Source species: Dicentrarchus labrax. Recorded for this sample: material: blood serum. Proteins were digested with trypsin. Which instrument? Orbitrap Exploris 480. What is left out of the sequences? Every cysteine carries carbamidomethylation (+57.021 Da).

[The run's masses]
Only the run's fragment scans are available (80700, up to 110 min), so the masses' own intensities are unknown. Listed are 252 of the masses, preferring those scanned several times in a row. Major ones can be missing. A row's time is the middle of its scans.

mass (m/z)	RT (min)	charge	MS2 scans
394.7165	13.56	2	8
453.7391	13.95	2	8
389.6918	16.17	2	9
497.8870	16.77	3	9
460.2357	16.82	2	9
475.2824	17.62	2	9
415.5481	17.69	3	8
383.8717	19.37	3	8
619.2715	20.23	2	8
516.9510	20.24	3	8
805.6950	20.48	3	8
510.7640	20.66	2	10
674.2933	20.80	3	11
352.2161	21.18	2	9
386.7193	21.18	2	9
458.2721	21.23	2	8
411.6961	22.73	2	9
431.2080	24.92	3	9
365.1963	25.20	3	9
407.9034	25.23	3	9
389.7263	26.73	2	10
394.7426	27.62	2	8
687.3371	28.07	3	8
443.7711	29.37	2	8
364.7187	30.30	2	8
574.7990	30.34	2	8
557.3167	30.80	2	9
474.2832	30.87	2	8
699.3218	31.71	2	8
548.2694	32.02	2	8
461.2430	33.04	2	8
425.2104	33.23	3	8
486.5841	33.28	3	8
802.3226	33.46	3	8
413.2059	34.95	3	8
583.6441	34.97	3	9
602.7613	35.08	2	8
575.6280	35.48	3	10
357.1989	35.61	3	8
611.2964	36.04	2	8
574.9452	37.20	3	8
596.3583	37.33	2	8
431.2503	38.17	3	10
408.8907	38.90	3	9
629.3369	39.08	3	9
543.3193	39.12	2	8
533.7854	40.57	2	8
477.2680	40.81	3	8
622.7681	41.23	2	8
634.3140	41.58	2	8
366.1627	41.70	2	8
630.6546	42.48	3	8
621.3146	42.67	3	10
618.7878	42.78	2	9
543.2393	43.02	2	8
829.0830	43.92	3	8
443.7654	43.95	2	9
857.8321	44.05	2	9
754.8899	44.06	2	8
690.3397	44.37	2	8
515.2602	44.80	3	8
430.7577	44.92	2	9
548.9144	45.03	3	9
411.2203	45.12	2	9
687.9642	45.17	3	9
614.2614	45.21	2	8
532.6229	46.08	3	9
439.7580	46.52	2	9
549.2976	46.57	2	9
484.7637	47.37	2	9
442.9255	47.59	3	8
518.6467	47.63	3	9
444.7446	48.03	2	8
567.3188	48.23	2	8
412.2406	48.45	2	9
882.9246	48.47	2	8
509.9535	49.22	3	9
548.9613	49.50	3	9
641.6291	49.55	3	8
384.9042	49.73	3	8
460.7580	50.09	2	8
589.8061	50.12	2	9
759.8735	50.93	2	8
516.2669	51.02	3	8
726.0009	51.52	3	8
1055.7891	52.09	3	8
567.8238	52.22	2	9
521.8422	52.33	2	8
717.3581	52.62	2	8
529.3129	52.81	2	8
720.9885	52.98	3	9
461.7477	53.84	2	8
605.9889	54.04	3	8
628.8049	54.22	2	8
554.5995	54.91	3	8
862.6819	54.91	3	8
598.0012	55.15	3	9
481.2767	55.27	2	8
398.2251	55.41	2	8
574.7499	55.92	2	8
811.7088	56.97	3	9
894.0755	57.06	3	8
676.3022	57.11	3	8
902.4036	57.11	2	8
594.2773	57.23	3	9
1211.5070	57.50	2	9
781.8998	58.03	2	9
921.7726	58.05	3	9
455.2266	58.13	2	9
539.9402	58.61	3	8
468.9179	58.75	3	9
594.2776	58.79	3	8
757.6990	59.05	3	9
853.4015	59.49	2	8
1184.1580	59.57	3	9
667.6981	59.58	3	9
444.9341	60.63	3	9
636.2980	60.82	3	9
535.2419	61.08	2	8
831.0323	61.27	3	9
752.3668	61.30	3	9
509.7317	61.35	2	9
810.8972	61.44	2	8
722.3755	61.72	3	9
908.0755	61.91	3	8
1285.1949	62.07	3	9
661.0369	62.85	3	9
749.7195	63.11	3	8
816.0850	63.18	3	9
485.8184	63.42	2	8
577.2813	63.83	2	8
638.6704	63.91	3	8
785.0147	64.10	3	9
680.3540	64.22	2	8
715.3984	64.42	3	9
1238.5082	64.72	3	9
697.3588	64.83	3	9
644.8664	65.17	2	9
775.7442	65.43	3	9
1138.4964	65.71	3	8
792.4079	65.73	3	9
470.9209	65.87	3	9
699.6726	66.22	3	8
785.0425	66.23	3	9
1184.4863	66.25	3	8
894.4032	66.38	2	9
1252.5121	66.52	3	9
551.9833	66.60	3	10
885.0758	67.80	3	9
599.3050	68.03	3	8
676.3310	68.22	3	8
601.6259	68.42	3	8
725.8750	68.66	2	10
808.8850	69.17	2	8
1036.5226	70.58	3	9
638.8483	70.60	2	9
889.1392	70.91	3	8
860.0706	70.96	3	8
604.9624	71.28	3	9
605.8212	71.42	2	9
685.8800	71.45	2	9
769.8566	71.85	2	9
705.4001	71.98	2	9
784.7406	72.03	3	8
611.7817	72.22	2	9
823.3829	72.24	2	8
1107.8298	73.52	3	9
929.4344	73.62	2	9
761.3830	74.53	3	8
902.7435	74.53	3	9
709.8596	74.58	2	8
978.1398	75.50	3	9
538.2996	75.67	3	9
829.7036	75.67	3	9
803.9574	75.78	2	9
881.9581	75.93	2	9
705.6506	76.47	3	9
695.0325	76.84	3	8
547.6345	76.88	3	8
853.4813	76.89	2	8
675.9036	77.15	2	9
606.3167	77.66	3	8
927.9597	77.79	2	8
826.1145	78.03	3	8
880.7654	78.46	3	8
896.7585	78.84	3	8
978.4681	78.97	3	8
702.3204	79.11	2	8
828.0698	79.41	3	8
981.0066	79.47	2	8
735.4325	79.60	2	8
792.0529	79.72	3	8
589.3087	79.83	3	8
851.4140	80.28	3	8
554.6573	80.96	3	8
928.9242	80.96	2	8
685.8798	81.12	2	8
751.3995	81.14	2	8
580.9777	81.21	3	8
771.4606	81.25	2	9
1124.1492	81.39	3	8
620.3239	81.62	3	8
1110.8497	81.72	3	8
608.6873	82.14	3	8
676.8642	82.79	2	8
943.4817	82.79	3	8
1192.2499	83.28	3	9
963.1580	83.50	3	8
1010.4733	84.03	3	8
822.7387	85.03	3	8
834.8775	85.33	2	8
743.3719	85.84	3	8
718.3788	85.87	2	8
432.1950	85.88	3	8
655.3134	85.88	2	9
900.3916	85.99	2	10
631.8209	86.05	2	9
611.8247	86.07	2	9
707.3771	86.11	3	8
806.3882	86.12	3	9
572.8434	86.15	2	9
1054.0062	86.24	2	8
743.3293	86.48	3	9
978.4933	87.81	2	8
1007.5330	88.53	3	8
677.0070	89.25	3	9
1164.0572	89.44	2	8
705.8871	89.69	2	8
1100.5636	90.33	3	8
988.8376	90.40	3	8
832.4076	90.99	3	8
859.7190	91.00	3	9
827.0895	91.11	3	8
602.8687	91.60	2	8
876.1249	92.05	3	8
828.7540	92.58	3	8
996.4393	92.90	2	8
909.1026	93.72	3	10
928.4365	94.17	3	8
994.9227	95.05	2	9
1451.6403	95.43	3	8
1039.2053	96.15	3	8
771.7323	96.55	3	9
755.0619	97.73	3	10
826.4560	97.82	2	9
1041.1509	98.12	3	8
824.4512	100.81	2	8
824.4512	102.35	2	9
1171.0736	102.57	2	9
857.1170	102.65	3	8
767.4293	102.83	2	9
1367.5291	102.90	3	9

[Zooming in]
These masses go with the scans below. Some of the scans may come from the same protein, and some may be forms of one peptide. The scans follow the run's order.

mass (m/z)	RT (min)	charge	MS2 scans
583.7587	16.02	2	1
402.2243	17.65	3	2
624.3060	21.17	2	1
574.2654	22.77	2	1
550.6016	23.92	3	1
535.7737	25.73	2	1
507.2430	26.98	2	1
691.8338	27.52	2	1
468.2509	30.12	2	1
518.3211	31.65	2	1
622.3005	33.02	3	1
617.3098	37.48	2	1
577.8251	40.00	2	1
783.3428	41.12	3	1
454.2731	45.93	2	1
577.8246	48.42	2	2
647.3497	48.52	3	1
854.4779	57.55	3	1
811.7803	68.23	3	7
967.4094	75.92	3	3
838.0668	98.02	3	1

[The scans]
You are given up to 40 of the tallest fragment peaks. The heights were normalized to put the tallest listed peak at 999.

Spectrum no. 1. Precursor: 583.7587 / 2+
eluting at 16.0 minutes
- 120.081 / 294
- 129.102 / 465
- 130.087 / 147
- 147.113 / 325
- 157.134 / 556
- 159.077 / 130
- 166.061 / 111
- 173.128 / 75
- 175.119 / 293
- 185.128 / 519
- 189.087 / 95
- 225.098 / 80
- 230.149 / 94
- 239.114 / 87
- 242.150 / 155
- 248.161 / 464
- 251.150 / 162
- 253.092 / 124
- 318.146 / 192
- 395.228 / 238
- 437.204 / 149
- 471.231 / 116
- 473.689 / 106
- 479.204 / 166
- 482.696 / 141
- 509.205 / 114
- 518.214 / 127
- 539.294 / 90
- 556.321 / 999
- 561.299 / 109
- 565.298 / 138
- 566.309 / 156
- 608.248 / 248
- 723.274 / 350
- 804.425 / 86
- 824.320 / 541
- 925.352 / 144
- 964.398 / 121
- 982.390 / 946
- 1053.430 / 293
Match: LAGTTDECSGR
Reliability: secure, 99%
Peaks accounted for:
- 120.081 / 294 (?)
- 129.102 / 465 (?)
- 130.087 / 147 (?)
- 147.113 / 325 (?)
- 157.134 / 556 (a2)
- 159.077 / 130 (internal GT)
- 166.061 / 111 (?)
- 173.128 / 75 (?)
- 175.119 / 293 (y1)
- 185.128 / 519 (b2)
- 189.087 / 95 (?)
- 225.098 / 80 (?)
- 230.149 / 94 (?)
- 239.114 / 87 (?)
- 242.150 / 155 (b3)
- 248.161 / 464 (?)
- 251.150 / 162 (?)
- 253.092 / 124 (?)
- 318.146 / 192 (?)
- 395.228 / 238 (?)
- 437.204 / 149 (?)
- 471.231 / 116 (?)
- 473.689 / 106 (?)
- 479.204 / 166 (y4)
- 482.696 / 141 (y9-H2O^2)
- 509.205 / 114 (?)
- 518.214 / 127 (y10-H2O^2)
- 539.294 / 90 (?)
- 556.321 / 999 (?)
- 561.299 / 109 (?)
- 565.298 / 138 (?)
- 566.309 / 156 (?)
- 608.248 / 248 (y5)
- 723.274 / 350 (y6)
- 804.425 / 86 (?)
- 824.320 / 541 (y7)
- 925.352 / 144 (?)
- 964.398 / 121 (?)
- 982.390 / 946 (y9)
- 1053.430 / 293 (y10)

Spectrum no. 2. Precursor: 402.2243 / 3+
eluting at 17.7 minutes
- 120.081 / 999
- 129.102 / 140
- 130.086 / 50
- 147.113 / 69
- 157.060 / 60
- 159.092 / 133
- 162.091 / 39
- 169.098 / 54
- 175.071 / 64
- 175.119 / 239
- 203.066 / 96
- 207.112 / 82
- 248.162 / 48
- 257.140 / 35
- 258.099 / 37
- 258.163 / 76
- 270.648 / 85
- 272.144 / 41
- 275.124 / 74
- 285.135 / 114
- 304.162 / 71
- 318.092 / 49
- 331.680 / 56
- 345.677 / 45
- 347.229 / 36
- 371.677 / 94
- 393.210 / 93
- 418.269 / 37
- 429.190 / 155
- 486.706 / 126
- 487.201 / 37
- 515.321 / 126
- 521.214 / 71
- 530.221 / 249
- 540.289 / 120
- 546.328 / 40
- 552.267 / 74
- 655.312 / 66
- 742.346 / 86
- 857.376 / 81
Match: HHTKWPAVTK
Reliability: secure, 99%
Peaks accounted for:
- 120.081 / 999 (?)
- 129.102 / 140 (y1-H2O)
- 130.086 / 50 (y1-NH3)
- 147.113 / 69 (y1)
- 157.060 / 60 (?)
- 159.092 / 133 (imm(W))
- 162.091 / 39 (?)
- 169.098 / 54 (?)
- 175.071 / 64 (?)
- 175.119 / 239 (?)
- 203.066 / 96 (?)
- 207.112 / 82 (?)
- 248.162 / 48 (y2)
- 257.140 / 35 (?)
- 258.099 / 37 (?)
- 258.163 / 76 (y5^2)
- 270.648 / 85 (?)
- 272.144 / 41 (?)
- 275.124 / 74 (b2)
- 285.135 / 114 (?)
- 304.162 / 71 (?)
- 318.092 / 49 (?)
- 331.680 / 56 (?)
- 345.677 / 45 (b5^2)
- 347.229 / 36 (y3)
- 371.677 / 94 (?)
- 393.210 / 93 (?)
- 418.269 / 37 (y4)
- 429.190 / 155 (?)
- 486.706 / 126 (?)
- 487.201 / 37 (?)
- 515.321 / 126 (y5)
- 521.214 / 71 (?)
- 530.221 / 249 (?)
- 540.289 / 120 (?)
- 546.328 / 40 (?)
- 552.267 / 74 (?)
- 655.312 / 66 (?)
- 742.346 / 86 (?)
- 857.376 / 81 (?)
Probable second peptide in the scan: FSDDSDHVER [z=3] - 175.119 -> y1 | 304.162 -> y2 | 540.289 -> y4 | 655.312 -> y5 | 742.346 -> y6 | 857.376 -> y7

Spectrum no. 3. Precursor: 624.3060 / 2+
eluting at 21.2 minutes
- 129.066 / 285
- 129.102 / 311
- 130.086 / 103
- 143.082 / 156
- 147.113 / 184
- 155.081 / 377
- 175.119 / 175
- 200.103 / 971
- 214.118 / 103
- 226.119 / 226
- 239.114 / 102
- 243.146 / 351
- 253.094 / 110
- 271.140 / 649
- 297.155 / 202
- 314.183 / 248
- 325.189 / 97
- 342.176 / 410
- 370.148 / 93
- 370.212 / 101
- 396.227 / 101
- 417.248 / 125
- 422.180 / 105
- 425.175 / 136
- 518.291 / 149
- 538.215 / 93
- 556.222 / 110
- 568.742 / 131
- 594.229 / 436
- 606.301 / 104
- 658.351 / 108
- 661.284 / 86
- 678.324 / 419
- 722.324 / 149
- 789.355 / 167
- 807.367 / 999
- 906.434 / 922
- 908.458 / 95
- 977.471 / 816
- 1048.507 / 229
Match: AGAAAVECTGNVK
Reliability: secure, 99%
Peaks accounted for:
- 129.066 / 285 (b2)
- 129.102 / 311 (y1-H2O)
- 130.086 / 103 (y1-NH3)
- 143.082 / 156 (internal AA)
- 147.113 / 184 (y1)
- 155.081 / 377 (?)
- 175.119 / 175 (?)
- 200.103 / 971 (b3)
- 214.118 / 103 (internal NV)
- 226.119 / 226 (?)
- 239.114 / 102 (?)
- 243.146 / 351 (a4)
- 253.094 / 110 (?)
- 271.140 / 649 (b4)
- 297.155 / 202 (?)
- 314.183 / 248 (a5)
- 325.189 / 97 (?)
- 342.176 / 410 (b5)
- 370.148 / 93 (?)
- 370.212 / 101 (?)
- 396.227 / 101 (?)
- 417.248 / 125 (y4)
- 422.180 / 105 (?)
- 425.175 / 136 (?)
- 518.291 / 149 (y5)
- 538.215 / 93 (?)
- 556.222 / 110 (?)
- 568.742 / 131 (?)
- 594.229 / 436 (?)
- 606.301 / 104 (?)
- 658.351 / 108 (?)
- 661.284 / 86 (?)
- 678.324 / 419 (y6)
- 722.324 / 149 (?)
- 789.355 / 167 (y7-H2O)
- 807.367 / 999 (y7)
- 906.434 / 922 (y8)
- 908.458 / 95 (?)
- 977.471 / 816 (y9)
- 1048.507 / 229 (y10)

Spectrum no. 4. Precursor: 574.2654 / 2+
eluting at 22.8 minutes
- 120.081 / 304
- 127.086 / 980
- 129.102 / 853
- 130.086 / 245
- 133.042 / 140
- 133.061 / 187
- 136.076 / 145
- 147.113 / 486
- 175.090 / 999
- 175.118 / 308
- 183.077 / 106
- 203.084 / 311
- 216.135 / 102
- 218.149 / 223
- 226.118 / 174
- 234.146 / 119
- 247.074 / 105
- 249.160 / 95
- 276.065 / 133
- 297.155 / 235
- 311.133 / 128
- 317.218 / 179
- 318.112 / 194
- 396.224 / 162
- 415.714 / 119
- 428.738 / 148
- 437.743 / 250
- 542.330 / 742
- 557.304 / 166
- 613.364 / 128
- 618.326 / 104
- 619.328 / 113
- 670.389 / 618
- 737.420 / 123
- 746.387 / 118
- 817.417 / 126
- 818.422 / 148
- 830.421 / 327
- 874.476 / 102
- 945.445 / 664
Match: AMDCGAPQAVK
Reliability: secure, 99%
Peaks accounted for:
- 120.081 / 304 (?)
- 127.086 / 980 (?)
- 129.102 / 853 (y1-H2O)
- 130.086 / 245 (y1-NH3)
- 133.042 / 140 (imm(C(cam)))
- 133.061 / 187 (?)
- 136.076 / 145 (?)
- 147.113 / 486 (y1)
- 175.090 / 999 (a2)
- 175.118 / 308 (?)
- 183.077 / 106 (?)
- 203.084 / 311 (b2)
- 216.135 / 102 (?)
- 218.149 / 223 (?)
- 226.118 / 174 (internal PQ)
- 234.146 / 119 (?)
- 247.074 / 105 (internal MD)
- 249.160 / 95 (?)
- 276.065 / 133 (internal DC)
- 297.155 / 235 (internal APQ)
- 311.133 / 128 (?)
- 317.218 / 179 (y3)
- 318.112 / 194 (b3)
- 396.224 / 162 (internal PQAV)
- 415.714 / 119 (y8^2)
- 428.738 / 148 (?)
- 437.743 / 250 (?)
- 542.330 / 742 (y5)
- 557.304 / 166 (?)
- 613.364 / 128 (y6)
- 618.326 / 104 (?)
- 619.328 / 113 (?)
- 670.389 / 618 (y7)
- 737.420 / 123 (?)
- 746.387 / 118 (?)
- 817.417 / 126 (?)
- 818.422 / 148 (?)
- 830.421 / 327 (y8)
- 874.476 / 102 (?)
- 945.445 / 664 (y9)

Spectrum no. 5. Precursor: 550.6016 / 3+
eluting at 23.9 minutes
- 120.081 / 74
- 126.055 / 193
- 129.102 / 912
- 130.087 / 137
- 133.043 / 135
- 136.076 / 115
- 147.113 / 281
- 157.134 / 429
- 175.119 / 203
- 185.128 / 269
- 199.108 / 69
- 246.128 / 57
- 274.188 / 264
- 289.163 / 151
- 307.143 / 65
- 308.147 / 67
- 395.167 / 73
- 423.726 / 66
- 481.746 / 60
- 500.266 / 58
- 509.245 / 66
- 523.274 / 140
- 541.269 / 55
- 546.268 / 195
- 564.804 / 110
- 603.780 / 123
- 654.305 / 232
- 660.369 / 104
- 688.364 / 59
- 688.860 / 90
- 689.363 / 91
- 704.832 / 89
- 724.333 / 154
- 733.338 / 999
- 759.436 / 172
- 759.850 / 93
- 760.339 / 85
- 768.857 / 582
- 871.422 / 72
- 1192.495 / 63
Match: LAGTTDECSGRVEVR
Reliability: secure, 99%
Peaks accounted for:
- 120.081 / 74 (?)
- 126.055 / 193 (?)
- 129.102 / 912 (?)
- 130.087 / 137 (?)
- 133.043 / 135 (imm(C(cam)))
- 136.076 / 115 (?)
- 147.113 / 281 (?)
- 157.134 / 429 (a2)
- 175.119 / 203 (y1)
- 185.128 / 269 (b2)
- 199.108 / 69 (?)
- 246.128 / 57 (?)
- 274.188 / 264 (y2)
- 289.163 / 151 (?)
- 307.143 / 65 (?)
- 308.147 / 67 (?)
- 395.167 / 73 (?)
- 423.726 / 66 (?)
- 481.746 / 60 (y8^2)
- 500.266 / 58 (?)
- 509.245 / 66 (?)
- 523.274 / 140 (?)
- 541.269 / 55 (?)
- 546.268 / 195 (y9^2)
- 564.804 / 110 (?)
- 603.780 / 123 (y10^2)
- 654.305 / 232 (y11^2)
- 660.369 / 104 (?)
- 688.364 / 59 (?)
- 688.860 / 90 (?)
- 689.363 / 91 (?)
- 704.832 / 89 (y12^2)
- 724.333 / 154 (y13-H2O^2)
- 733.338 / 999 (y13^2)
- 759.436 / 172 (?)
- 759.850 / 93 (y14-H2O^2)
- 760.339 / 85 (y14-NH3^2)
- 768.857 / 582 (y14^2)
- 871.422 / 72 (?)
- 1192.495 / 63 (?)

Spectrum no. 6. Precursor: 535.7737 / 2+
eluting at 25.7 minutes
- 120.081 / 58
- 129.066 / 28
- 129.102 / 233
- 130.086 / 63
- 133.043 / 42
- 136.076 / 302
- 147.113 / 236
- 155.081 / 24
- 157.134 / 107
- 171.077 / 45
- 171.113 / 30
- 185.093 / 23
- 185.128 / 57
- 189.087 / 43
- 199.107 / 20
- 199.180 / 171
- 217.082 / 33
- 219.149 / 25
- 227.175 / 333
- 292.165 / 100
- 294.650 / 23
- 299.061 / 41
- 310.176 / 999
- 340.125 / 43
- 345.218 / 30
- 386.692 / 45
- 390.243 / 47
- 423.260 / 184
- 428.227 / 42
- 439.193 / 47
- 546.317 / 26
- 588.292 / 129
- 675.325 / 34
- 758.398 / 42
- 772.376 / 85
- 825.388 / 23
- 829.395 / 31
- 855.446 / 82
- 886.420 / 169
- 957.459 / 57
Match: LAGGPSPCVGR
Reliability: secure, 99%
Peaks accounted for:
- 120.081 / 58 (?)
- 129.066 / 28 (?)
- 129.102 / 233 (?)
- 130.086 / 63 (?)
- 133.043 / 42 (imm(C(cam)))
- 136.076 / 302 (?)
- 147.113 / 236 (?)
- 155.081 / 24 (?)
- 157.134 / 107 (a2)
- 171.077 / 45 (?)
- 171.113 / 30 (?)
- 185.093 / 23 (?)
- 185.128 / 57 (b2)
- 189.087 / 43 (?)
- 199.107 / 20 (?)
- 199.180 / 171 (?)
- 217.082 / 33 (?)
- 219.149 / 25 (?)
- 227.175 / 333 (?)
- 292.165 / 100 (?)
- 294.650 / 23 (y5^2)
- 299.061 / 41 (?)
- 310.176 / 999 (?)
- 340.125 / 43 (?)
- 345.218 / 30 (?)
- 386.692 / 45 (y7^2)
- 390.243 / 47 (?)
- 423.260 / 184 (?)
- 428.227 / 42 (?)
- 439.193 / 47 (?)
- 546.317 / 26 (?)
- 588.292 / 129 (y5)
- 675.325 / 34 (y6)
- 758.398 / 42 (?)
- 772.376 / 85 (y7)
- 825.388 / 23 (?)
- 829.395 / 31 (y8)
- 855.446 / 82 (?)
- 886.420 / 169 (y9)
- 957.459 / 57 (y10)

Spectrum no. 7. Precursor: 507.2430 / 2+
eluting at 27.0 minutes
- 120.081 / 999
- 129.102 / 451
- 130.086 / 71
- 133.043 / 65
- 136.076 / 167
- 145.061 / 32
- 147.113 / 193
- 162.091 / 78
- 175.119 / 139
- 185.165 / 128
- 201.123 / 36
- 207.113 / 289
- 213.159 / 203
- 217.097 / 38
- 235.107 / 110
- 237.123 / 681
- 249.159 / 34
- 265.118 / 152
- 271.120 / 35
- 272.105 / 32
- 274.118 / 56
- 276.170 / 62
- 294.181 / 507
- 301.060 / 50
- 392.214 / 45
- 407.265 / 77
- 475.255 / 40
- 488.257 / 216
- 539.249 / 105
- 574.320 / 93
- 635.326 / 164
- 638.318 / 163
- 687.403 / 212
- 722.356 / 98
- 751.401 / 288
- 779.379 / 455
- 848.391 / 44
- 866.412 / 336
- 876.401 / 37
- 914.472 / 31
Match: FSGSFGQQR
Reliability: secure, 99%
Peaks accounted for:
- 120.081 / 999 (imm(F))
- 129.102 / 451 (?)
- 130.086 / 71 (?)
- 133.043 / 65 (?)
- 136.076 / 167 (?)
- 145.061 / 32 (internal SG)
- 147.113 / 193 (?)
- 162.091 / 78 (?)
- 175.119 / 139 (y1)
- 185.165 / 128 (?)
- 201.123 / 36 (?)
- 207.113 / 289 (a2)
- 213.159 / 203 (?)
- 217.097 / 38 (b2-H2O)
- 235.107 / 110 (b2)
- 237.123 / 681 (?)
- 249.159 / 34 (?)
- 265.118 / 152 (?)
- 271.120 / 35 (?)
- 272.105 / 32 (?)
- 274.118 / 56 (b3-H2O)
- 276.170 / 62 (?)
- 294.181 / 507 (?)
- 301.060 / 50 (?)
- 392.214 / 45 (?)
- 407.265 / 77 (?)
- 475.255 / 40 (?)
- 488.257 / 216 (y4)
- 539.249 / 105 (?)
- 574.320 / 93 (?)
- 635.326 / 164 (y5)
- 638.318 / 163 (?)
- 687.403 / 212 (?)
- 722.356 / 98 (y6)
- 751.401 / 288 (?)
- 779.379 / 455 (y7)
- 848.391 / 44 (?)
- 866.412 / 336 (y8)
- 876.401 / 37 (?)
- 914.472 / 31 (?)

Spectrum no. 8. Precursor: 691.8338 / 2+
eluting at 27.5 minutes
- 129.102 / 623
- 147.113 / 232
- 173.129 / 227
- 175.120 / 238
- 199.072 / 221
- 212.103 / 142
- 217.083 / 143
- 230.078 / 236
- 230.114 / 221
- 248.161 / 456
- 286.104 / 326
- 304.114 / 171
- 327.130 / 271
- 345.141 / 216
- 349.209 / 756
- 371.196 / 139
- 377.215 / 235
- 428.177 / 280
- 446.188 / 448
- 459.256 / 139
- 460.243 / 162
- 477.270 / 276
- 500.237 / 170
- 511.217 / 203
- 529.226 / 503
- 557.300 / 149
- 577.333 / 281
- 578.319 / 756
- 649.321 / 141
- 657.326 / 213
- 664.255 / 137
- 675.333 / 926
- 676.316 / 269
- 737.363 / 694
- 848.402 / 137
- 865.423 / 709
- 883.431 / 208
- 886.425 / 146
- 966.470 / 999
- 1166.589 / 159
Match: ESSLTQCTVTTR
Reliability: secure, 99%
Peaks accounted for:
- 129.102 / 623 (?)
- 147.113 / 232 (?)
- 173.129 / 227 (?)
- 175.120 / 238 (y1)
- 199.072 / 221 (b2-H2O)
- 212.103 / 142 (?)
- 217.083 / 143 (b2)
- 230.078 / 236 (?)
- 230.114 / 221 (?)
- 248.161 / 456 (?)
- 286.104 / 326 (b3-H2O)
- 304.114 / 171 (b3)
- 327.130 / 271 (?)
- 345.141 / 216 (?)
- 349.209 / 756 (?)
- 371.196 / 139 (?)
- 377.215 / 235 (y3)
- 428.177 / 280 (?)
- 446.188 / 448 (?)
- 459.256 / 139 (y4-NH3)
- 460.243 / 162 (?)
- 477.270 / 276 (?)
- 500.237 / 170 (b5-H2O)
- 511.217 / 203 (?)
- 529.226 / 503 (?)
- 557.300 / 149 (?)
- 577.333 / 281 (y5)
- 578.319 / 756 (?)
- 649.321 / 141 (?)
- 657.326 / 213 (?)
- 664.255 / 137 (?)
- 675.333 / 926 (?)
- 676.316 / 269 (?)
- 737.363 / 694 (y6)
- 848.402 / 137 (y7-NH3)
- 865.423 / 709 (y7)
- 883.431 / 208 (?)
- 886.425 / 146 (?)
- 966.470 / 999 (y8)
- 1166.589 / 159 (y10)

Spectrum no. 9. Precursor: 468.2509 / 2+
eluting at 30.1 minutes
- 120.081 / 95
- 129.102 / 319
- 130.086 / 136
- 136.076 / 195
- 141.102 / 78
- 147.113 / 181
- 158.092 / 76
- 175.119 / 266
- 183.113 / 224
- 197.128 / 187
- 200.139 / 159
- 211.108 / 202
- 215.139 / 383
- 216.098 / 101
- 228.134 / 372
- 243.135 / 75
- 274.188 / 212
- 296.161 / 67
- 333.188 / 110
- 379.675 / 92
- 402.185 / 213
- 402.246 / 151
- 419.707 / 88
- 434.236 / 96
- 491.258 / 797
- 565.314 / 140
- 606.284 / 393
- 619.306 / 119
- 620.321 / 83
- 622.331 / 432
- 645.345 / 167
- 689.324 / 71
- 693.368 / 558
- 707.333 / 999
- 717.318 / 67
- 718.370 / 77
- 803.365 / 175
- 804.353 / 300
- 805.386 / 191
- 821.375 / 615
Match: ELAGYQVR
Reliability: secure, 99%
Peaks accounted for:
- 120.081 / 95 (?)
- 129.102 / 319 (?)
- 130.086 / 136 (?)
- 136.076 / 195 (imm(Y))
- 141.102 / 78 (?)
- 147.113 / 181 (?)
- 158.092 / 76 (y1-NH3)
- 175.119 / 266 (y1)
- 183.113 / 224 (?)
- 197.128 / 187 (?)
- 200.139 / 159 (?)
- 211.108 / 202 (?)
- 215.139 / 383 (a2)
- 216.098 / 101 (?)
- 228.134 / 372 (?)
- 243.135 / 75 (b2)
- 274.188 / 212 (y2)
- 296.161 / 67 (b3-H2O)
- 333.188 / 110 (?)
- 379.675 / 92 (?)
- 402.185 / 213 (?)
- 402.246 / 151 (y3)
- 419.707 / 88 (?)
- 434.236 / 96 (?)
- 491.258 / 797 (?)
- 565.314 / 140 (y4)
- 606.284 / 393 (?)
- 619.306 / 119 (?)
- 620.321 / 83 (?)
- 622.331 / 432 (y5)
- 645.345 / 167 (?)
- 689.324 / 71 (?)
- 693.368 / 558 (y6)
- 707.333 / 999 (?)
- 717.318 / 67 (?)
- 718.370 / 77 (?)
- 803.365 / 175 (?)
- 804.353 / 300 (?)
- 805.386 / 191 (?)
- 821.375 / 615 (?)

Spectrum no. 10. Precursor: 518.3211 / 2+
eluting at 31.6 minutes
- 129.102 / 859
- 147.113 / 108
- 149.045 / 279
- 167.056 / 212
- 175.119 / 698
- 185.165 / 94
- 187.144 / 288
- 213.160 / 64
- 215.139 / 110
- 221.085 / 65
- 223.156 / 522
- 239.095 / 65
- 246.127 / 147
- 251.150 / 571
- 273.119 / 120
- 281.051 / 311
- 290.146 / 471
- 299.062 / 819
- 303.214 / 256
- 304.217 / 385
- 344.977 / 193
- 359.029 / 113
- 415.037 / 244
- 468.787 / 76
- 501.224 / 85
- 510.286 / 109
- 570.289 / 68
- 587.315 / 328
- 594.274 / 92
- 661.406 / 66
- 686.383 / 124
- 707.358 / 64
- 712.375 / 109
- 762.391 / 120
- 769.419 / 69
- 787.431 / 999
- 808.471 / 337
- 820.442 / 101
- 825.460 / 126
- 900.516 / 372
Match: VKFSLWKK
Reliability: probable, 90%
Peaks accounted for:
- 129.102 / 859 (y1-H2O)
- 147.113 / 108 (y1)
- 149.045 / 279 (?)
- 167.056 / 212 (?)
- 175.119 / 698 (?)
- 185.165 / 94 (?)
- 187.144 / 288 (?)
- 213.160 / 64 (?)
- 215.139 / 110 (?)
- 221.085 / 65 (?)
- 223.156 / 522 (?)
- 239.095 / 65 (?)
- 246.127 / 147 (?)
- 251.150 / 571 (?)
- 273.119 / 120 (?)
- 281.051 / 311 (?)
- 290.146 / 471 (?)
- 299.062 / 819 (?)
- 303.214 / 256 (?)
- 304.217 / 385 (?)
- 344.977 / 193 (?)
- 359.029 / 113 (?)
- 415.037 / 244 (?)
- 468.787 / 76 (y7^2)
- 501.224 / 85 (?)
- 510.286 / 109 (?)
- 570.289 / 68 (?)
- 587.315 / 328 (?)
- 594.274 / 92 (?)
- 661.406 / 66 (y5)
- 686.383 / 124 (?)
- 707.358 / 64 (?)
- 712.375 / 109 (?)
- 762.391 / 120 (?)
- 769.419 / 69 (?)
- 787.431 / 999 (?)
- 808.471 / 337 (y6)
- 820.442 / 101 (?)
- 825.460 / 126 (?)
- 900.516 / 372 (?)
Probable second peptide in the scan: HLTVPVSER [z=2] - 175.119 -> y1 | 251.150 -> b2 | 587.315 -> y5 | 686.383 -> y6 | 787.431 -> y7 | 900.516 -> y8

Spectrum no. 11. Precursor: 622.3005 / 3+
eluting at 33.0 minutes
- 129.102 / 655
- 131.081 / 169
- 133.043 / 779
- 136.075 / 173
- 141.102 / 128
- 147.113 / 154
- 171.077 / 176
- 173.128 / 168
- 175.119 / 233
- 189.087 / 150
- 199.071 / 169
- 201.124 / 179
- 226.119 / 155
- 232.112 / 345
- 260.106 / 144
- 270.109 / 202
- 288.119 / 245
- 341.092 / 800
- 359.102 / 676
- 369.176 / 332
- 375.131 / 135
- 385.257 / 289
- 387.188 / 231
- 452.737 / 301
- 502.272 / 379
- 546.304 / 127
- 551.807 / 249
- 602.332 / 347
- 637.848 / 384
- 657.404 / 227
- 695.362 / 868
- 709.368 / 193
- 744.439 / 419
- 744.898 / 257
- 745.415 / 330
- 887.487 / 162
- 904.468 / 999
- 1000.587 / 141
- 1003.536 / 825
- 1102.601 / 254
Match: ESCVDATVVCSGSKPIR
Reliability: secure, 99%
Peaks accounted for:
- 129.102 / 655 (?)
- 131.081 / 169 (?)
- 133.043 / 779 (imm(C(cam)))
- 136.075 / 173 (?)
- 141.102 / 128 (?)
- 147.113 / 154 (?)
- 171.077 / 176 (?)
- 173.128 / 168 (internal TV-CO)
- 175.119 / 233 (y1)
- 189.087 / 150 (a2)
- 199.071 / 169 (b2-H2O)
- 201.124 / 179 (internal TV)
- 226.119 / 155 (?)
- 232.112 / 345 (internal CV-CO)
- 260.106 / 144 (internal CV)
- 270.109 / 202 (internal DAT-H2O)
- 288.119 / 245 (internal DAT)
- 341.092 / 800 (?)
- 359.102 / 676 (b3-H2O)
- 369.176 / 332 (?)
- 375.131 / 135 (internal CVD)
- 385.257 / 289 (y3)
- 387.188 / 231 (internal VDAT)
- 452.737 / 301 (y8^2)
- 502.272 / 379 (y9^2)
- 546.304 / 127 (?)
- 551.807 / 249 (y10^2)
- 602.332 / 347 (y11^2)
- 637.848 / 384 (y12^2)
- 657.404 / 227 (y6)
- 695.362 / 868 (y13^2)
- 709.368 / 193 (?)
- 744.439 / 419 (y7)
- 744.898 / 257 (y14^2)
- 745.415 / 330 (?)
- 887.487 / 162 (?)
- 904.468 / 999 (y8)
- 1000.587 / 141 (?)
- 1003.536 / 825 (y9)
- 1102.601 / 254 (y10)

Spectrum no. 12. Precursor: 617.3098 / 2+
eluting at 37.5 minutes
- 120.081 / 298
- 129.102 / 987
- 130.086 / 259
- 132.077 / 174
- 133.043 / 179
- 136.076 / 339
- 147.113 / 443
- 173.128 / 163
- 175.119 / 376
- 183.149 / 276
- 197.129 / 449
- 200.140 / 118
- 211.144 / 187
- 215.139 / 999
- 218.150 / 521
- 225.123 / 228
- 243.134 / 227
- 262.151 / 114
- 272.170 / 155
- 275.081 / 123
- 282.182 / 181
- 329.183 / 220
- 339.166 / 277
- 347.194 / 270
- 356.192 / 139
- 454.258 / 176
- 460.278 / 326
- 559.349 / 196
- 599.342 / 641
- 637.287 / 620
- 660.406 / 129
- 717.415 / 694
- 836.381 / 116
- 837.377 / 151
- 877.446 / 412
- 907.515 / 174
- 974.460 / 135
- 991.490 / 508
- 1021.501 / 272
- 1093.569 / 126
Match: ELNCGTVLEAK
Reliability: secure, 99%
Peaks accounted for:
- 120.081 / 298 (?)
- 129.102 / 987 (y1-H2O)
- 130.086 / 259 (y1-NH3)
- 132.077 / 174 (?)
- 133.043 / 179 (imm(C(cam)))
- 136.076 / 339 (?)
- 147.113 / 443 (y1)
- 173.128 / 163 (?)
- 175.119 / 376 (?)
- 183.149 / 276 (?)
- 197.129 / 449 (?)
- 200.140 / 118 (y2-H2O)
- 211.144 / 187 (?)
- 215.139 / 999 (a2)
- 218.150 / 521 (y2)
- 225.123 / 228 (b2-H2O)
- 243.134 / 227 (b2)
- 262.151 / 114 (?)
- 272.170 / 155 (?)
- 275.081 / 123 (internal NC)
- 282.182 / 181 (?)
- 329.183 / 220 (a3)
- 339.166 / 277 (b3-H2O)
- 347.194 / 270 (y3)
- 356.192 / 139 (?)
- 454.258 / 176 (?)
- 460.278 / 326 (y4)
- 559.349 / 196 (y5)
- 599.342 / 641 (?)
- 637.287 / 620 (?)
- 660.406 / 129 (?)
- 717.415 / 694 (y7)
- 836.381 / 116 (?)
- 837.377 / 151 (?)
- 877.446 / 412 (y8)
- 907.515 / 174 (?)
- 974.460 / 135 (y9-NH3)
- 991.490 / 508 (y9)
- 1021.501 / 272 (?)
- 1093.569 / 126 (?)

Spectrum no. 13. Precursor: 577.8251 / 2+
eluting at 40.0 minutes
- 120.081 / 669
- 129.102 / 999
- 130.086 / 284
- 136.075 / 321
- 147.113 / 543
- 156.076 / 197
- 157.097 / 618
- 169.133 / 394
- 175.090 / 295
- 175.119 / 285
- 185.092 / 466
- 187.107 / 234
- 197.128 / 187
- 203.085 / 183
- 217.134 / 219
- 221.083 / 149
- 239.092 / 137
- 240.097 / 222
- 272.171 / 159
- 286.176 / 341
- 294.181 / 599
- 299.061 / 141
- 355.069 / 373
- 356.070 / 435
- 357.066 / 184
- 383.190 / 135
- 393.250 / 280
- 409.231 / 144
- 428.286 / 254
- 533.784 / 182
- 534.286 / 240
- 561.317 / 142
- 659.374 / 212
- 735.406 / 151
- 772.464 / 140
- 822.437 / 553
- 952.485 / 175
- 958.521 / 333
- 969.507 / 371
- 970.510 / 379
Match: PVADIHIHPR
Reliability: secure, 99%
Peaks accounted for:
- 120.081 / 669 (?)
- 129.102 / 999 (?)
- 130.086 / 284 (?)
- 136.075 / 321 (?)
- 147.113 / 543 (?)
- 156.076 / 197 (?)
- 157.097 / 618 (?)
- 169.133 / 394 (a2)
- 175.090 / 295 (?)
- 175.119 / 285 (y1)
- 185.092 / 466 (?)
- 187.107 / 234 (?)
- 197.128 / 187 (b2)
- 203.085 / 183 (?)
- 217.134 / 219 (?)
- 221.083 / 149 (?)
- 239.092 / 137 (?)
- 240.097 / 222 (?)
- 272.171 / 159 (y2)
- 286.176 / 341 (?)
- 294.181 / 599 (?)
- 299.061 / 141 (?)
- 355.069 / 373 (?)
- 356.070 / 435 (?)
- 357.066 / 184 (?)
- 383.190 / 135 (b4)
- 393.250 / 280 (?)
- 409.231 / 144 (y3)
- 428.286 / 254 (?)
- 533.784 / 182 (?)
- 534.286 / 240 (?)
- 561.317 / 142 (?)
- 659.374 / 212 (y5)
- 735.406 / 151 (?)
- 772.464 / 140 (y6)
- 822.437 / 553 (?)
- 952.485 / 175 (?)
- 958.521 / 333 (y8)
- 969.507 / 371 (?)
- 970.510 / 379 (?)

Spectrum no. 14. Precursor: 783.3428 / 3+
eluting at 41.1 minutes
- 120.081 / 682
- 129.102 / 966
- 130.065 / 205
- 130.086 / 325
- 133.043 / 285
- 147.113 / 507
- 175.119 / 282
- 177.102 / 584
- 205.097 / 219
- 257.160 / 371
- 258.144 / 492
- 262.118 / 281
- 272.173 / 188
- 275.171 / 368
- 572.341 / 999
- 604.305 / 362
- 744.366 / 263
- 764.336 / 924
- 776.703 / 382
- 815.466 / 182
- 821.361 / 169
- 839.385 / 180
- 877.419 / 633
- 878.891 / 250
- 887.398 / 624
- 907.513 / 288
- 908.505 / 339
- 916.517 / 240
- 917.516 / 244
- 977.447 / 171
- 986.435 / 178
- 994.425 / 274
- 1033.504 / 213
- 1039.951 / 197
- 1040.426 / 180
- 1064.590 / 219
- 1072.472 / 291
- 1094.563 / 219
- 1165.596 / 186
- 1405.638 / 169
Match: GFGVNNCGHGEDAGVICSENVR
Reliability: probable, 90%
Peaks accounted for:
- 120.081 / 682 (imm(F))
- 129.102 / 966 (?)
- 130.065 / 205 (?)
- 130.086 / 325 (?)
- 133.043 / 285 (imm(C(cam)))
- 147.113 / 507 (?)
- 175.119 / 282 (y1)
- 177.102 / 584 (a2)
- 205.097 / 219 (b2)
- 257.160 / 371 (y2-NH3)
- 258.144 / 492 (?)
- 262.118 / 281 (b3)
- 272.173 / 188 (?)
- 275.171 / 368 (?)
- 572.341 / 999 (?)
- 604.305 / 362 (y5)
- 744.366 / 263 (?)
- 764.336 / 924 (y6)
- 776.703 / 382 (?)
- 815.466 / 182 (?)
- 821.361 / 169 (?)
- 839.385 / 180 (?)
- 877.419 / 633 (y7)
- 878.891 / 250 (?)
- 887.398 / 624 (?)
- 907.513 / 288 (?)
- 908.505 / 339 (?)
- 916.517 / 240 (?)
- 917.516 / 244 (?)
- 977.447 / 171 (?)
- 986.435 / 178 (?)
- 994.425 / 274 (y18^2)
- 1033.504 / 213 (y9)
- 1039.951 / 197 (?)
- 1040.426 / 180 (?)
- 1064.590 / 219 (?)
- 1072.472 / 291 (y20^2)
- 1094.563 / 219 (?)
- 1165.596 / 186 (?)
- 1405.638 / 169 (y13)

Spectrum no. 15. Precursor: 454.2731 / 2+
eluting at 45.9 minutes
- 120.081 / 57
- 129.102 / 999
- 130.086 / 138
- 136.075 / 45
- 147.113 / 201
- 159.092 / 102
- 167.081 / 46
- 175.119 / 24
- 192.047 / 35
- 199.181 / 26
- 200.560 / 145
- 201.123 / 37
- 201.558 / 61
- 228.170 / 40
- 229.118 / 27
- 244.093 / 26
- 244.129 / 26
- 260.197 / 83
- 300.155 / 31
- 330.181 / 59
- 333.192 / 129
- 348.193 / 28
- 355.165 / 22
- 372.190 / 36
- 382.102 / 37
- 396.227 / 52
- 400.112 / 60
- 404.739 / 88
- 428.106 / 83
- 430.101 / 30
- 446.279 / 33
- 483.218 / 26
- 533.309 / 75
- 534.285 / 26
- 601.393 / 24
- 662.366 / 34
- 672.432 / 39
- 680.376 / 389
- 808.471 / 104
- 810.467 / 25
Relative to scan 10, this peptide measures about 128.10 Da lighter. Shared peaks include scan 10's y1. Moved by the same mass, divided by the ion's charge: scan 10's y5 to 533.309 (y4 here), y6 to 680.376 (y5 here), y7^2 to 404.739 (y6^2 here).
Match: VKFSLWK
Reliability: secure, 99%
Peaks accounted for:
- 120.081 / 57 (imm(F))
- 129.102 / 999 (y1-H2O)
- 130.086 / 138 (y1-NH3)
- 136.075 / 45 (?)
- 147.113 / 201 (y1)
- 159.092 / 102 (imm(W))
- 167.081 / 46 (?)
- 175.119 / 24 (?)
- 192.047 / 35 (?)
- 199.181 / 26 (?)
- 200.560 / 145 (?)
- 201.123 / 37 (internal SL)
- 201.558 / 61 (?)
- 228.170 / 40 (b2)
- 229.118 / 27 (?)
- 244.093 / 26 (?)
- 244.129 / 26 (?)
- 260.197 / 83 (?)
- 300.155 / 31 (?)
- 330.181 / 59 (internal FSL-H2O)
- 333.192 / 129 (y2)
- 348.193 / 28 (internal FSL)
- 355.165 / 22 (?)
- 372.190 / 36 (?)
- 382.102 / 37 (?)
- 396.227 / 52 (y6-NH3^2)
- 400.112 / 60 (?)
- 404.739 / 88 (y6^2)
- 428.106 / 83 (?)
- 430.101 / 30 (?)
- 446.279 / 33 (y3)
- 483.218 / 26 (?)
- 533.309 / 75 (y4)
- 534.285 / 26 (?)
- 601.393 / 24 (?)
- 662.366 / 34 (y5-H2O)
- 672.432 / 39 (?)
- 680.376 / 389 (y5)
- 808.471 / 104 (y6)
- 810.467 / 25 (?)

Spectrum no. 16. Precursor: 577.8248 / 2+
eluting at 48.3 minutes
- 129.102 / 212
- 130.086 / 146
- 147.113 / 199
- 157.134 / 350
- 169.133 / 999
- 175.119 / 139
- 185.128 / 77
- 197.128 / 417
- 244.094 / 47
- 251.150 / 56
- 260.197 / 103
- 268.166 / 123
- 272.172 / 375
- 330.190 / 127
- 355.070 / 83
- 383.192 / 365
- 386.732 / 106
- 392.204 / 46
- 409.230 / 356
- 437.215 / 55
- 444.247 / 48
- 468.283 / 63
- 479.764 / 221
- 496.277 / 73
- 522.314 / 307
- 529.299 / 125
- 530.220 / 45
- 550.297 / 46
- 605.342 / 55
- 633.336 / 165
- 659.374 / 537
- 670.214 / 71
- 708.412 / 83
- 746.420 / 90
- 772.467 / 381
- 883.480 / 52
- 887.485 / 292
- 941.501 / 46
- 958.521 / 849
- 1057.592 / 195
Same precursor as scan 13, but 8 min later. The peaks in common include that scan's b2, b4, y1, y2, y3, y5 and y8.
Match: PVADIHIHPR
Reliability: secure, 99%
Peaks accounted for:
- 129.102 / 212 (?)
- 130.086 / 146 (?)
- 147.113 / 199 (?)
- 157.134 / 350 (?)
- 169.133 / 999 (a2)
- 175.119 / 139 (y1)
- 185.128 / 77 (?)
- 197.128 / 417 (b2)
- 244.094 / 47 (?)
- 251.150 / 56 (internal IH)
- 260.197 / 103 (?)
- 268.166 / 123 (b3)
- 272.172 / 375 (y2)
- 330.190 / 127 (y5^2)
- 355.070 / 83 (?)
- 383.192 / 365 (b4)
- 386.732 / 106 (y6^2)
- 392.204 / 46 (y3-NH3)
- 409.230 / 356 (y3)
- 437.215 / 55 (internal ADIH)
- 444.247 / 48 (y7^2)
- 468.283 / 63 (a5)
- 479.764 / 221 (y8^2)
- 496.277 / 73 (b5)
- 522.314 / 307 (y4)
- 529.299 / 125 (y9^2)
- 530.220 / 45 (?)
- 550.297 / 46 (?)
- 605.342 / 55 (a6)
- 633.336 / 165 (b6)
- 659.374 / 537 (y5)
- 670.214 / 71 (?)
- 708.412 / 83 (?)
- 746.420 / 90 (b7)
- 772.467 / 381 (?)
- 883.480 / 52 (b8)
- 887.485 / 292 (y7)
- 941.501 / 46 (y8-NH3)
- 958.521 / 849 (y8)
- 1057.592 / 195 (y9)

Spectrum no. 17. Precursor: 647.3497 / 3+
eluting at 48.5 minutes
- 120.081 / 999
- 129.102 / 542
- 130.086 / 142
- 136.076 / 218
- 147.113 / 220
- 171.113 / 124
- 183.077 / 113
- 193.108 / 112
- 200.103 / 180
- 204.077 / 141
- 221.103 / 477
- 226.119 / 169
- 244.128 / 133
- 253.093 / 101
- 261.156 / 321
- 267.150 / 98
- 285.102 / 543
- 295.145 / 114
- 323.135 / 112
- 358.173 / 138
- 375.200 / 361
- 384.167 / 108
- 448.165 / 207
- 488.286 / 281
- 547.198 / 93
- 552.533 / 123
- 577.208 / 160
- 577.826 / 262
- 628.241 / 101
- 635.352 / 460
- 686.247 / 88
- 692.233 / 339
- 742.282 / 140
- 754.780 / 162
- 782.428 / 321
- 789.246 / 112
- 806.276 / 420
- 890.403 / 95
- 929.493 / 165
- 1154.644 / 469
Match: AQGTTDIVPVADIHIHPR
Reliability: uncertain, 60%
Peaks accounted for:
- 120.081 / 999 (?)
- 129.102 / 542 (?)
- 130.086 / 142 (?)
- 136.076 / 218 (?)
- 147.113 / 220 (?)
- 171.113 / 124 (?)
- 183.077 / 113 (b2-NH3)
- 193.108 / 112 (?)
- 200.103 / 180 (b2)
- 204.077 / 141 (?)
- 221.103 / 477 (?)
- 226.119 / 169 (?)
- 244.128 / 133 (?)
- 253.093 / 101 (?)
- 261.156 / 321 (?)
- 267.150 / 98 (?)
- 285.102 / 543 (?)
- 295.145 / 114 (?)
- 323.135 / 112 (?)
- 358.173 / 138 (b4)
- 375.200 / 361 (?)
- 384.167 / 108 (?)
- 448.165 / 207 (?)
- 488.286 / 281 (?)
- 547.198 / 93 (?)
- 552.533 / 123 (?)
- 577.208 / 160 (?)
- 577.826 / 262 (y10^2)
- 628.241 / 101 (?)
- 635.352 / 460 (?)
- 686.247 / 88 (?)
- 692.233 / 339 (?)
- 742.282 / 140 (?)
- 754.780 / 162 (?)
- 782.428 / 321 (?)
- 789.246 / 112 (?)
- 806.276 / 420 (?)
- 890.403 / 95 (?)
- 929.493 / 165 (?)
- 1154.644 / 469 (y10)

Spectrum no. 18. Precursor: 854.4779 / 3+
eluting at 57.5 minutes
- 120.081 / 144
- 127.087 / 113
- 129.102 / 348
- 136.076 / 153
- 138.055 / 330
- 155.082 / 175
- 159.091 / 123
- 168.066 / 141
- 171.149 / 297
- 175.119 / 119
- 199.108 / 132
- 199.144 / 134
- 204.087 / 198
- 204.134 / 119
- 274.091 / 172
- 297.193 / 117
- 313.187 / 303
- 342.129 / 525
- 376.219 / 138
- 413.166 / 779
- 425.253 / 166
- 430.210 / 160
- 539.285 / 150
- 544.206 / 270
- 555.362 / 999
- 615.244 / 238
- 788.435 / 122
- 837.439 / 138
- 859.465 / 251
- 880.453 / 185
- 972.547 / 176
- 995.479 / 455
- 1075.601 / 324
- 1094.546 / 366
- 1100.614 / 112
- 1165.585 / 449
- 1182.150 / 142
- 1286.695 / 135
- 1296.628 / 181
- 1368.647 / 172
Match: VVGGVPAKPTQIQWQIALEENRK
Reliability: probable, 90%
Peaks accounted for:
- 120.081 / 144 (?)
- 127.087 / 113 (?)
- 129.102 / 348 (y1-H2O)
- 136.076 / 153 (?)
- 138.055 / 330 (?)
- 155.082 / 175 (?)
- 159.091 / 123 (imm(W))
- 168.066 / 141 (?)
- 171.149 / 297 (a2)
- 175.119 / 119 (?)
- 199.108 / 132 (?)
- 199.144 / 134 (b2)
- 204.087 / 198 (?)
- 204.134 / 119 (?)
- 274.091 / 172 (?)
- 297.193 / 117 (internal PAK)
- 313.187 / 303 (b4)
- 342.129 / 525 (?)
- 376.219 / 138 (?)
- 413.166 / 779 (?)
- 425.253 / 166 (?)
- 430.210 / 160 (?)
- 539.285 / 150 (?)
- 544.206 / 270 (?)
- 555.362 / 999 (?)
- 615.244 / 238 (?)
- 788.435 / 122 (y6)
- 837.439 / 138 (?)
- 859.465 / 251 (y7)
- 880.453 / 185 (?)
- 972.547 / 176 (y8)
- 995.479 / 455 (?)
- 1075.601 / 324 (y18^2)
- 1094.546 / 366 (?)
- 1100.614 / 112 (y9)
- 1165.585 / 449 (?)
- 1182.150 / 142 (y21^2)
- 1286.695 / 135 (y10)
- 1296.628 / 181 (?)
- 1368.647 / 172 (?)

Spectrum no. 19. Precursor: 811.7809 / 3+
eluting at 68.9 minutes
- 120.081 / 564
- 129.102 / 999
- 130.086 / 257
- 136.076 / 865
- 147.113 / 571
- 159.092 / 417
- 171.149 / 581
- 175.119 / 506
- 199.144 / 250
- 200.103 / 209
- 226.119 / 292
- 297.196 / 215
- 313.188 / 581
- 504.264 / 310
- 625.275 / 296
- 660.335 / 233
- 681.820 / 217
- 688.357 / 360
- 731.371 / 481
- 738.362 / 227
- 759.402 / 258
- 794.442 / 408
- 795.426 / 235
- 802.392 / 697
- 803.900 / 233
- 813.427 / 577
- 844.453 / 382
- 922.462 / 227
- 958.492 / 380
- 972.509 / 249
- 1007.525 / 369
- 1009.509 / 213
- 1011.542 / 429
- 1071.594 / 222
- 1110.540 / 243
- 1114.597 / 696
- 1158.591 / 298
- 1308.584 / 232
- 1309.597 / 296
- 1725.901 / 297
Relative to scan 18, the neutral mass is about 128.09 Da lighter. Recurring here: scan 18's b2 and b4. Moved by the same mass: scan 18's y6 to 660.335 (y5 here), y7 to 731.371 (y6 here), y8 to 844.453 (y7 here), y9 to 972.509 (y8 here), y10 to 1158.591 (y9 here).
Match: VVGGVPAKPTQIQWQIALEENR
Reliability: probable, 90%
Peaks accounted for:
- 120.081 / 564 (?)
- 129.102 / 999 (?)
- 130.086 / 257 (?)
- 136.076 / 865 (?)
- 147.113 / 571 (?)
- 159.092 / 417 (imm(W))
- 171.149 / 581 (a2)
- 175.119 / 506 (y1)
- 199.144 / 250 (b2)
- 200.103 / 209 (?)
- 226.119 / 292 (?)
- 297.196 / 215 (?)
- 313.188 / 581 (b4)
- 504.264 / 310 (?)
- 625.275 / 296 (?)
- 660.335 / 233 (y5)
- 681.820 / 217 (?)
- 688.357 / 360 (?)
- 731.371 / 481 (y6)
- 738.362 / 227 (?)
- 759.402 / 258 (?)
- 794.442 / 408 (?)
- 795.426 / 235 (?)
- 802.392 / 697 (?)
- 803.900 / 233 (?)
- 813.427 / 577 (?)
- 844.453 / 382 (y7)
- 922.462 / 227 (?)
- 958.492 / 380 (?)
- 972.509 / 249 (y8)
- 1007.525 / 369 (?)
- 1009.509 / 213 (?)
- 1011.542 / 429 (y17^2)
- 1071.594 / 222 (?)
- 1110.540 / 243 (?)
- 1114.597 / 696 (?)
- 1158.591 / 298 (y9)
- 1308.584 / 232 (?)
- 1309.597 / 296 (?)
- 1725.901 / 297 (y14)

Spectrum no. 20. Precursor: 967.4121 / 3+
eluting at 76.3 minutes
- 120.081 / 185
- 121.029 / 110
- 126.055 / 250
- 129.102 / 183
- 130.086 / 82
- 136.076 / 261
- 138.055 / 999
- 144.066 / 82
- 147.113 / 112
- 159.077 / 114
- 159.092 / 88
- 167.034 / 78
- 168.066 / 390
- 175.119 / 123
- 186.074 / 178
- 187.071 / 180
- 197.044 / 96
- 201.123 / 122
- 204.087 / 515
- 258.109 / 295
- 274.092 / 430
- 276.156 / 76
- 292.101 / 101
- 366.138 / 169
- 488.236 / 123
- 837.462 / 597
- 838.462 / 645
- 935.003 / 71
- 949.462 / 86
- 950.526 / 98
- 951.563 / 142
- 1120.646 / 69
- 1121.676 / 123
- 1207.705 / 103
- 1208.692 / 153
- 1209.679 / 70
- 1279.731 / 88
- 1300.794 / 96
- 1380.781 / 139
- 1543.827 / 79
Match: no reliable match

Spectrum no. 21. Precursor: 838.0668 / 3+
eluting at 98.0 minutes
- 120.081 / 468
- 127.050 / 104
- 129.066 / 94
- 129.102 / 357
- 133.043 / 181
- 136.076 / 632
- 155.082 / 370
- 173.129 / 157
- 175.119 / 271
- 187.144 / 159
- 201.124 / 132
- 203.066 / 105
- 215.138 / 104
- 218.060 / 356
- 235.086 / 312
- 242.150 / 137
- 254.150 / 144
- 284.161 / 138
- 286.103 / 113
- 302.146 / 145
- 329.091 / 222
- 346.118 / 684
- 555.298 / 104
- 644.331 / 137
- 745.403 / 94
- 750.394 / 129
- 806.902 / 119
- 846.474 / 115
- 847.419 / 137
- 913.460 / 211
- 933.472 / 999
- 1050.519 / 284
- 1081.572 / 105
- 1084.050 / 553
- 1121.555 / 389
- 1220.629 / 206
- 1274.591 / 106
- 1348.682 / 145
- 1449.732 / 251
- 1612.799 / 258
Match: CGQPGFPGVYTQVAHYFEWIR
Reliability: secure, 99%
Peaks accounted for:
- 120.081 / 468 (imm(F))
- 127.050 / 104 (?)
- 129.066 / 94 (?)
- 129.102 / 357 (?)
- 133.043 / 181 (a1)
- 136.076 / 632 (imm(Y))
- 155.082 / 370 (internal PG)
- 173.129 / 157 (?)
- 175.119 / 271 (y1)
- 187.144 / 159 (?)
- 201.124 / 132 (?)
- 203.066 / 105 (?)
- 215.138 / 104 (?)
- 218.060 / 356 (b2)
- 235.086 / 312 (?)
- 242.150 / 137 (?)
- 254.150 / 144 (internal PGV)
- 284.161 / 138 (?)
- 286.103 / 113 (?)
- 302.146 / 145 (?)
- 329.091 / 222 (b3-NH3)
- 346.118 / 684 (b3)
- 555.298 / 104 (internal PGFPGV)
- 644.331 / 137 (?)
- 745.403 / 94 (?)
- 750.394 / 129 (y5)
- 806.902 / 119 (y12^2)
- 846.474 / 115 (?)
- 847.419 / 137 (?)
- 913.460 / 211 (y6)
- 933.472 / 999 (y15^2)
- 1050.519 / 284 (y7)
- 1081.572 / 105 (?)
- 1084.050 / 553 (y18^2)
- 1121.555 / 389 (y8)
- 1220.629 / 206 (y9)
- 1274.591 / 106 (?)
- 1348.682 / 145 (y10)
- 1449.732 / 251 (y11)
- 1612.799 / 258 (y12)

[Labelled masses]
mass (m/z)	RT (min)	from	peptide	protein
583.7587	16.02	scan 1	LAGTTDECSGR	Soluble scavenger receptor cysteine-rich domain-containing protein SSC5D (A0A8C4EB76)
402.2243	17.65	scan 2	HHTKWPAVTK	cfi
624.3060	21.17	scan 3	AGAAAVECTGNVK	Soluble scavenger receptor cysteine-rich domain-containing protein SSC5D (A0A8C4EB76)
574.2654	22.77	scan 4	AMDCGAPQAVK	Soluble scavenger receptor cysteine-rich domain-containing protein SSC5D (A0A8C4EB76)
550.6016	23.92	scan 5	LAGTTDECSGRVEVR	Soluble scavenger receptor cysteine-rich domain-containing protein SSC5D (A0A8C4EB76)
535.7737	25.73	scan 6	LAGGPSPCVGR	Soluble scavenger receptor cysteine-rich domain-containing protein SSC5D (A0A8C4EB76)
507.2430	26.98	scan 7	FSGSFGQQR	Soluble scavenger receptor cysteine-rich domain-containing protein SSC5D (A0A8C4EB76)
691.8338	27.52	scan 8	ESSLTQCTVTTR	Soluble scavenger receptor cysteine-rich domain-containing protein SSC5D (A0A8C4EB76)
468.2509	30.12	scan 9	ELAGYQVR	Soluble scavenger receptor cysteine-rich domain-containing protein SSC5D (A0A8C4EB76)
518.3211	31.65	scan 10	VKFSLWKK	cfi
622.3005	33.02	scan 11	ESCVDATVVCSGSKPIR	Soluble scavenger receptor cysteine-rich domain-containing protein SSC5D (A0A8C4EB76)
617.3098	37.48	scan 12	ELNCGTVLEAK	Soluble scavenger receptor cysteine-rich domain-containing protein SSC5D (A0A8C4EB76)
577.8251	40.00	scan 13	PVADIHIHPR	cfi
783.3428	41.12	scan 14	GFGVNNCGHGEDAGVICSENVR	Soluble scavenger receptor cysteine-rich domain-containing protein SSC5D (A0A8C4EB76)
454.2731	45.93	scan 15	VKFSLWK	cfi
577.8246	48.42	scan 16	PVADIHIHPR	cfi
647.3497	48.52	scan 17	AQGTTDIVPVADIHIHPR (uncertain)	cfi, if the peptide is right
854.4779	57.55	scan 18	VVGGVPAKPTQIQWQIALEENRK	cfi
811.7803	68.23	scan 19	VVGGVPAKPTQIQWQIALEENR	cfi
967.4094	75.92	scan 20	unknown	-
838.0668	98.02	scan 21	CGQPGFPGVYTQVAHYFEWIR	cfi

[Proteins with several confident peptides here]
- Scans 1, 3, 4, 5, 6, 7, 8, 9, 11, 12 and 14: 11 peptides of Soluble scavenger receptor cysteine-rich domain-containing protein SSC5D (LOC127367859, A0A8C4EB76). These scans cover residues 74-84, 117-138, 222-238, 477-487, 589-605, 610-621, 625-648 and 743-757 of its 1270 residues.
- Scans 2, 10, 13, 15, 16, 18, 19 and 21: 7 peptides of trypsin (cfi, A0A8C4H1E1). These scans cover residues 409-431, 460-467, 478-487 and 618-648 of its 651 residues. Scan 17 may belong here too.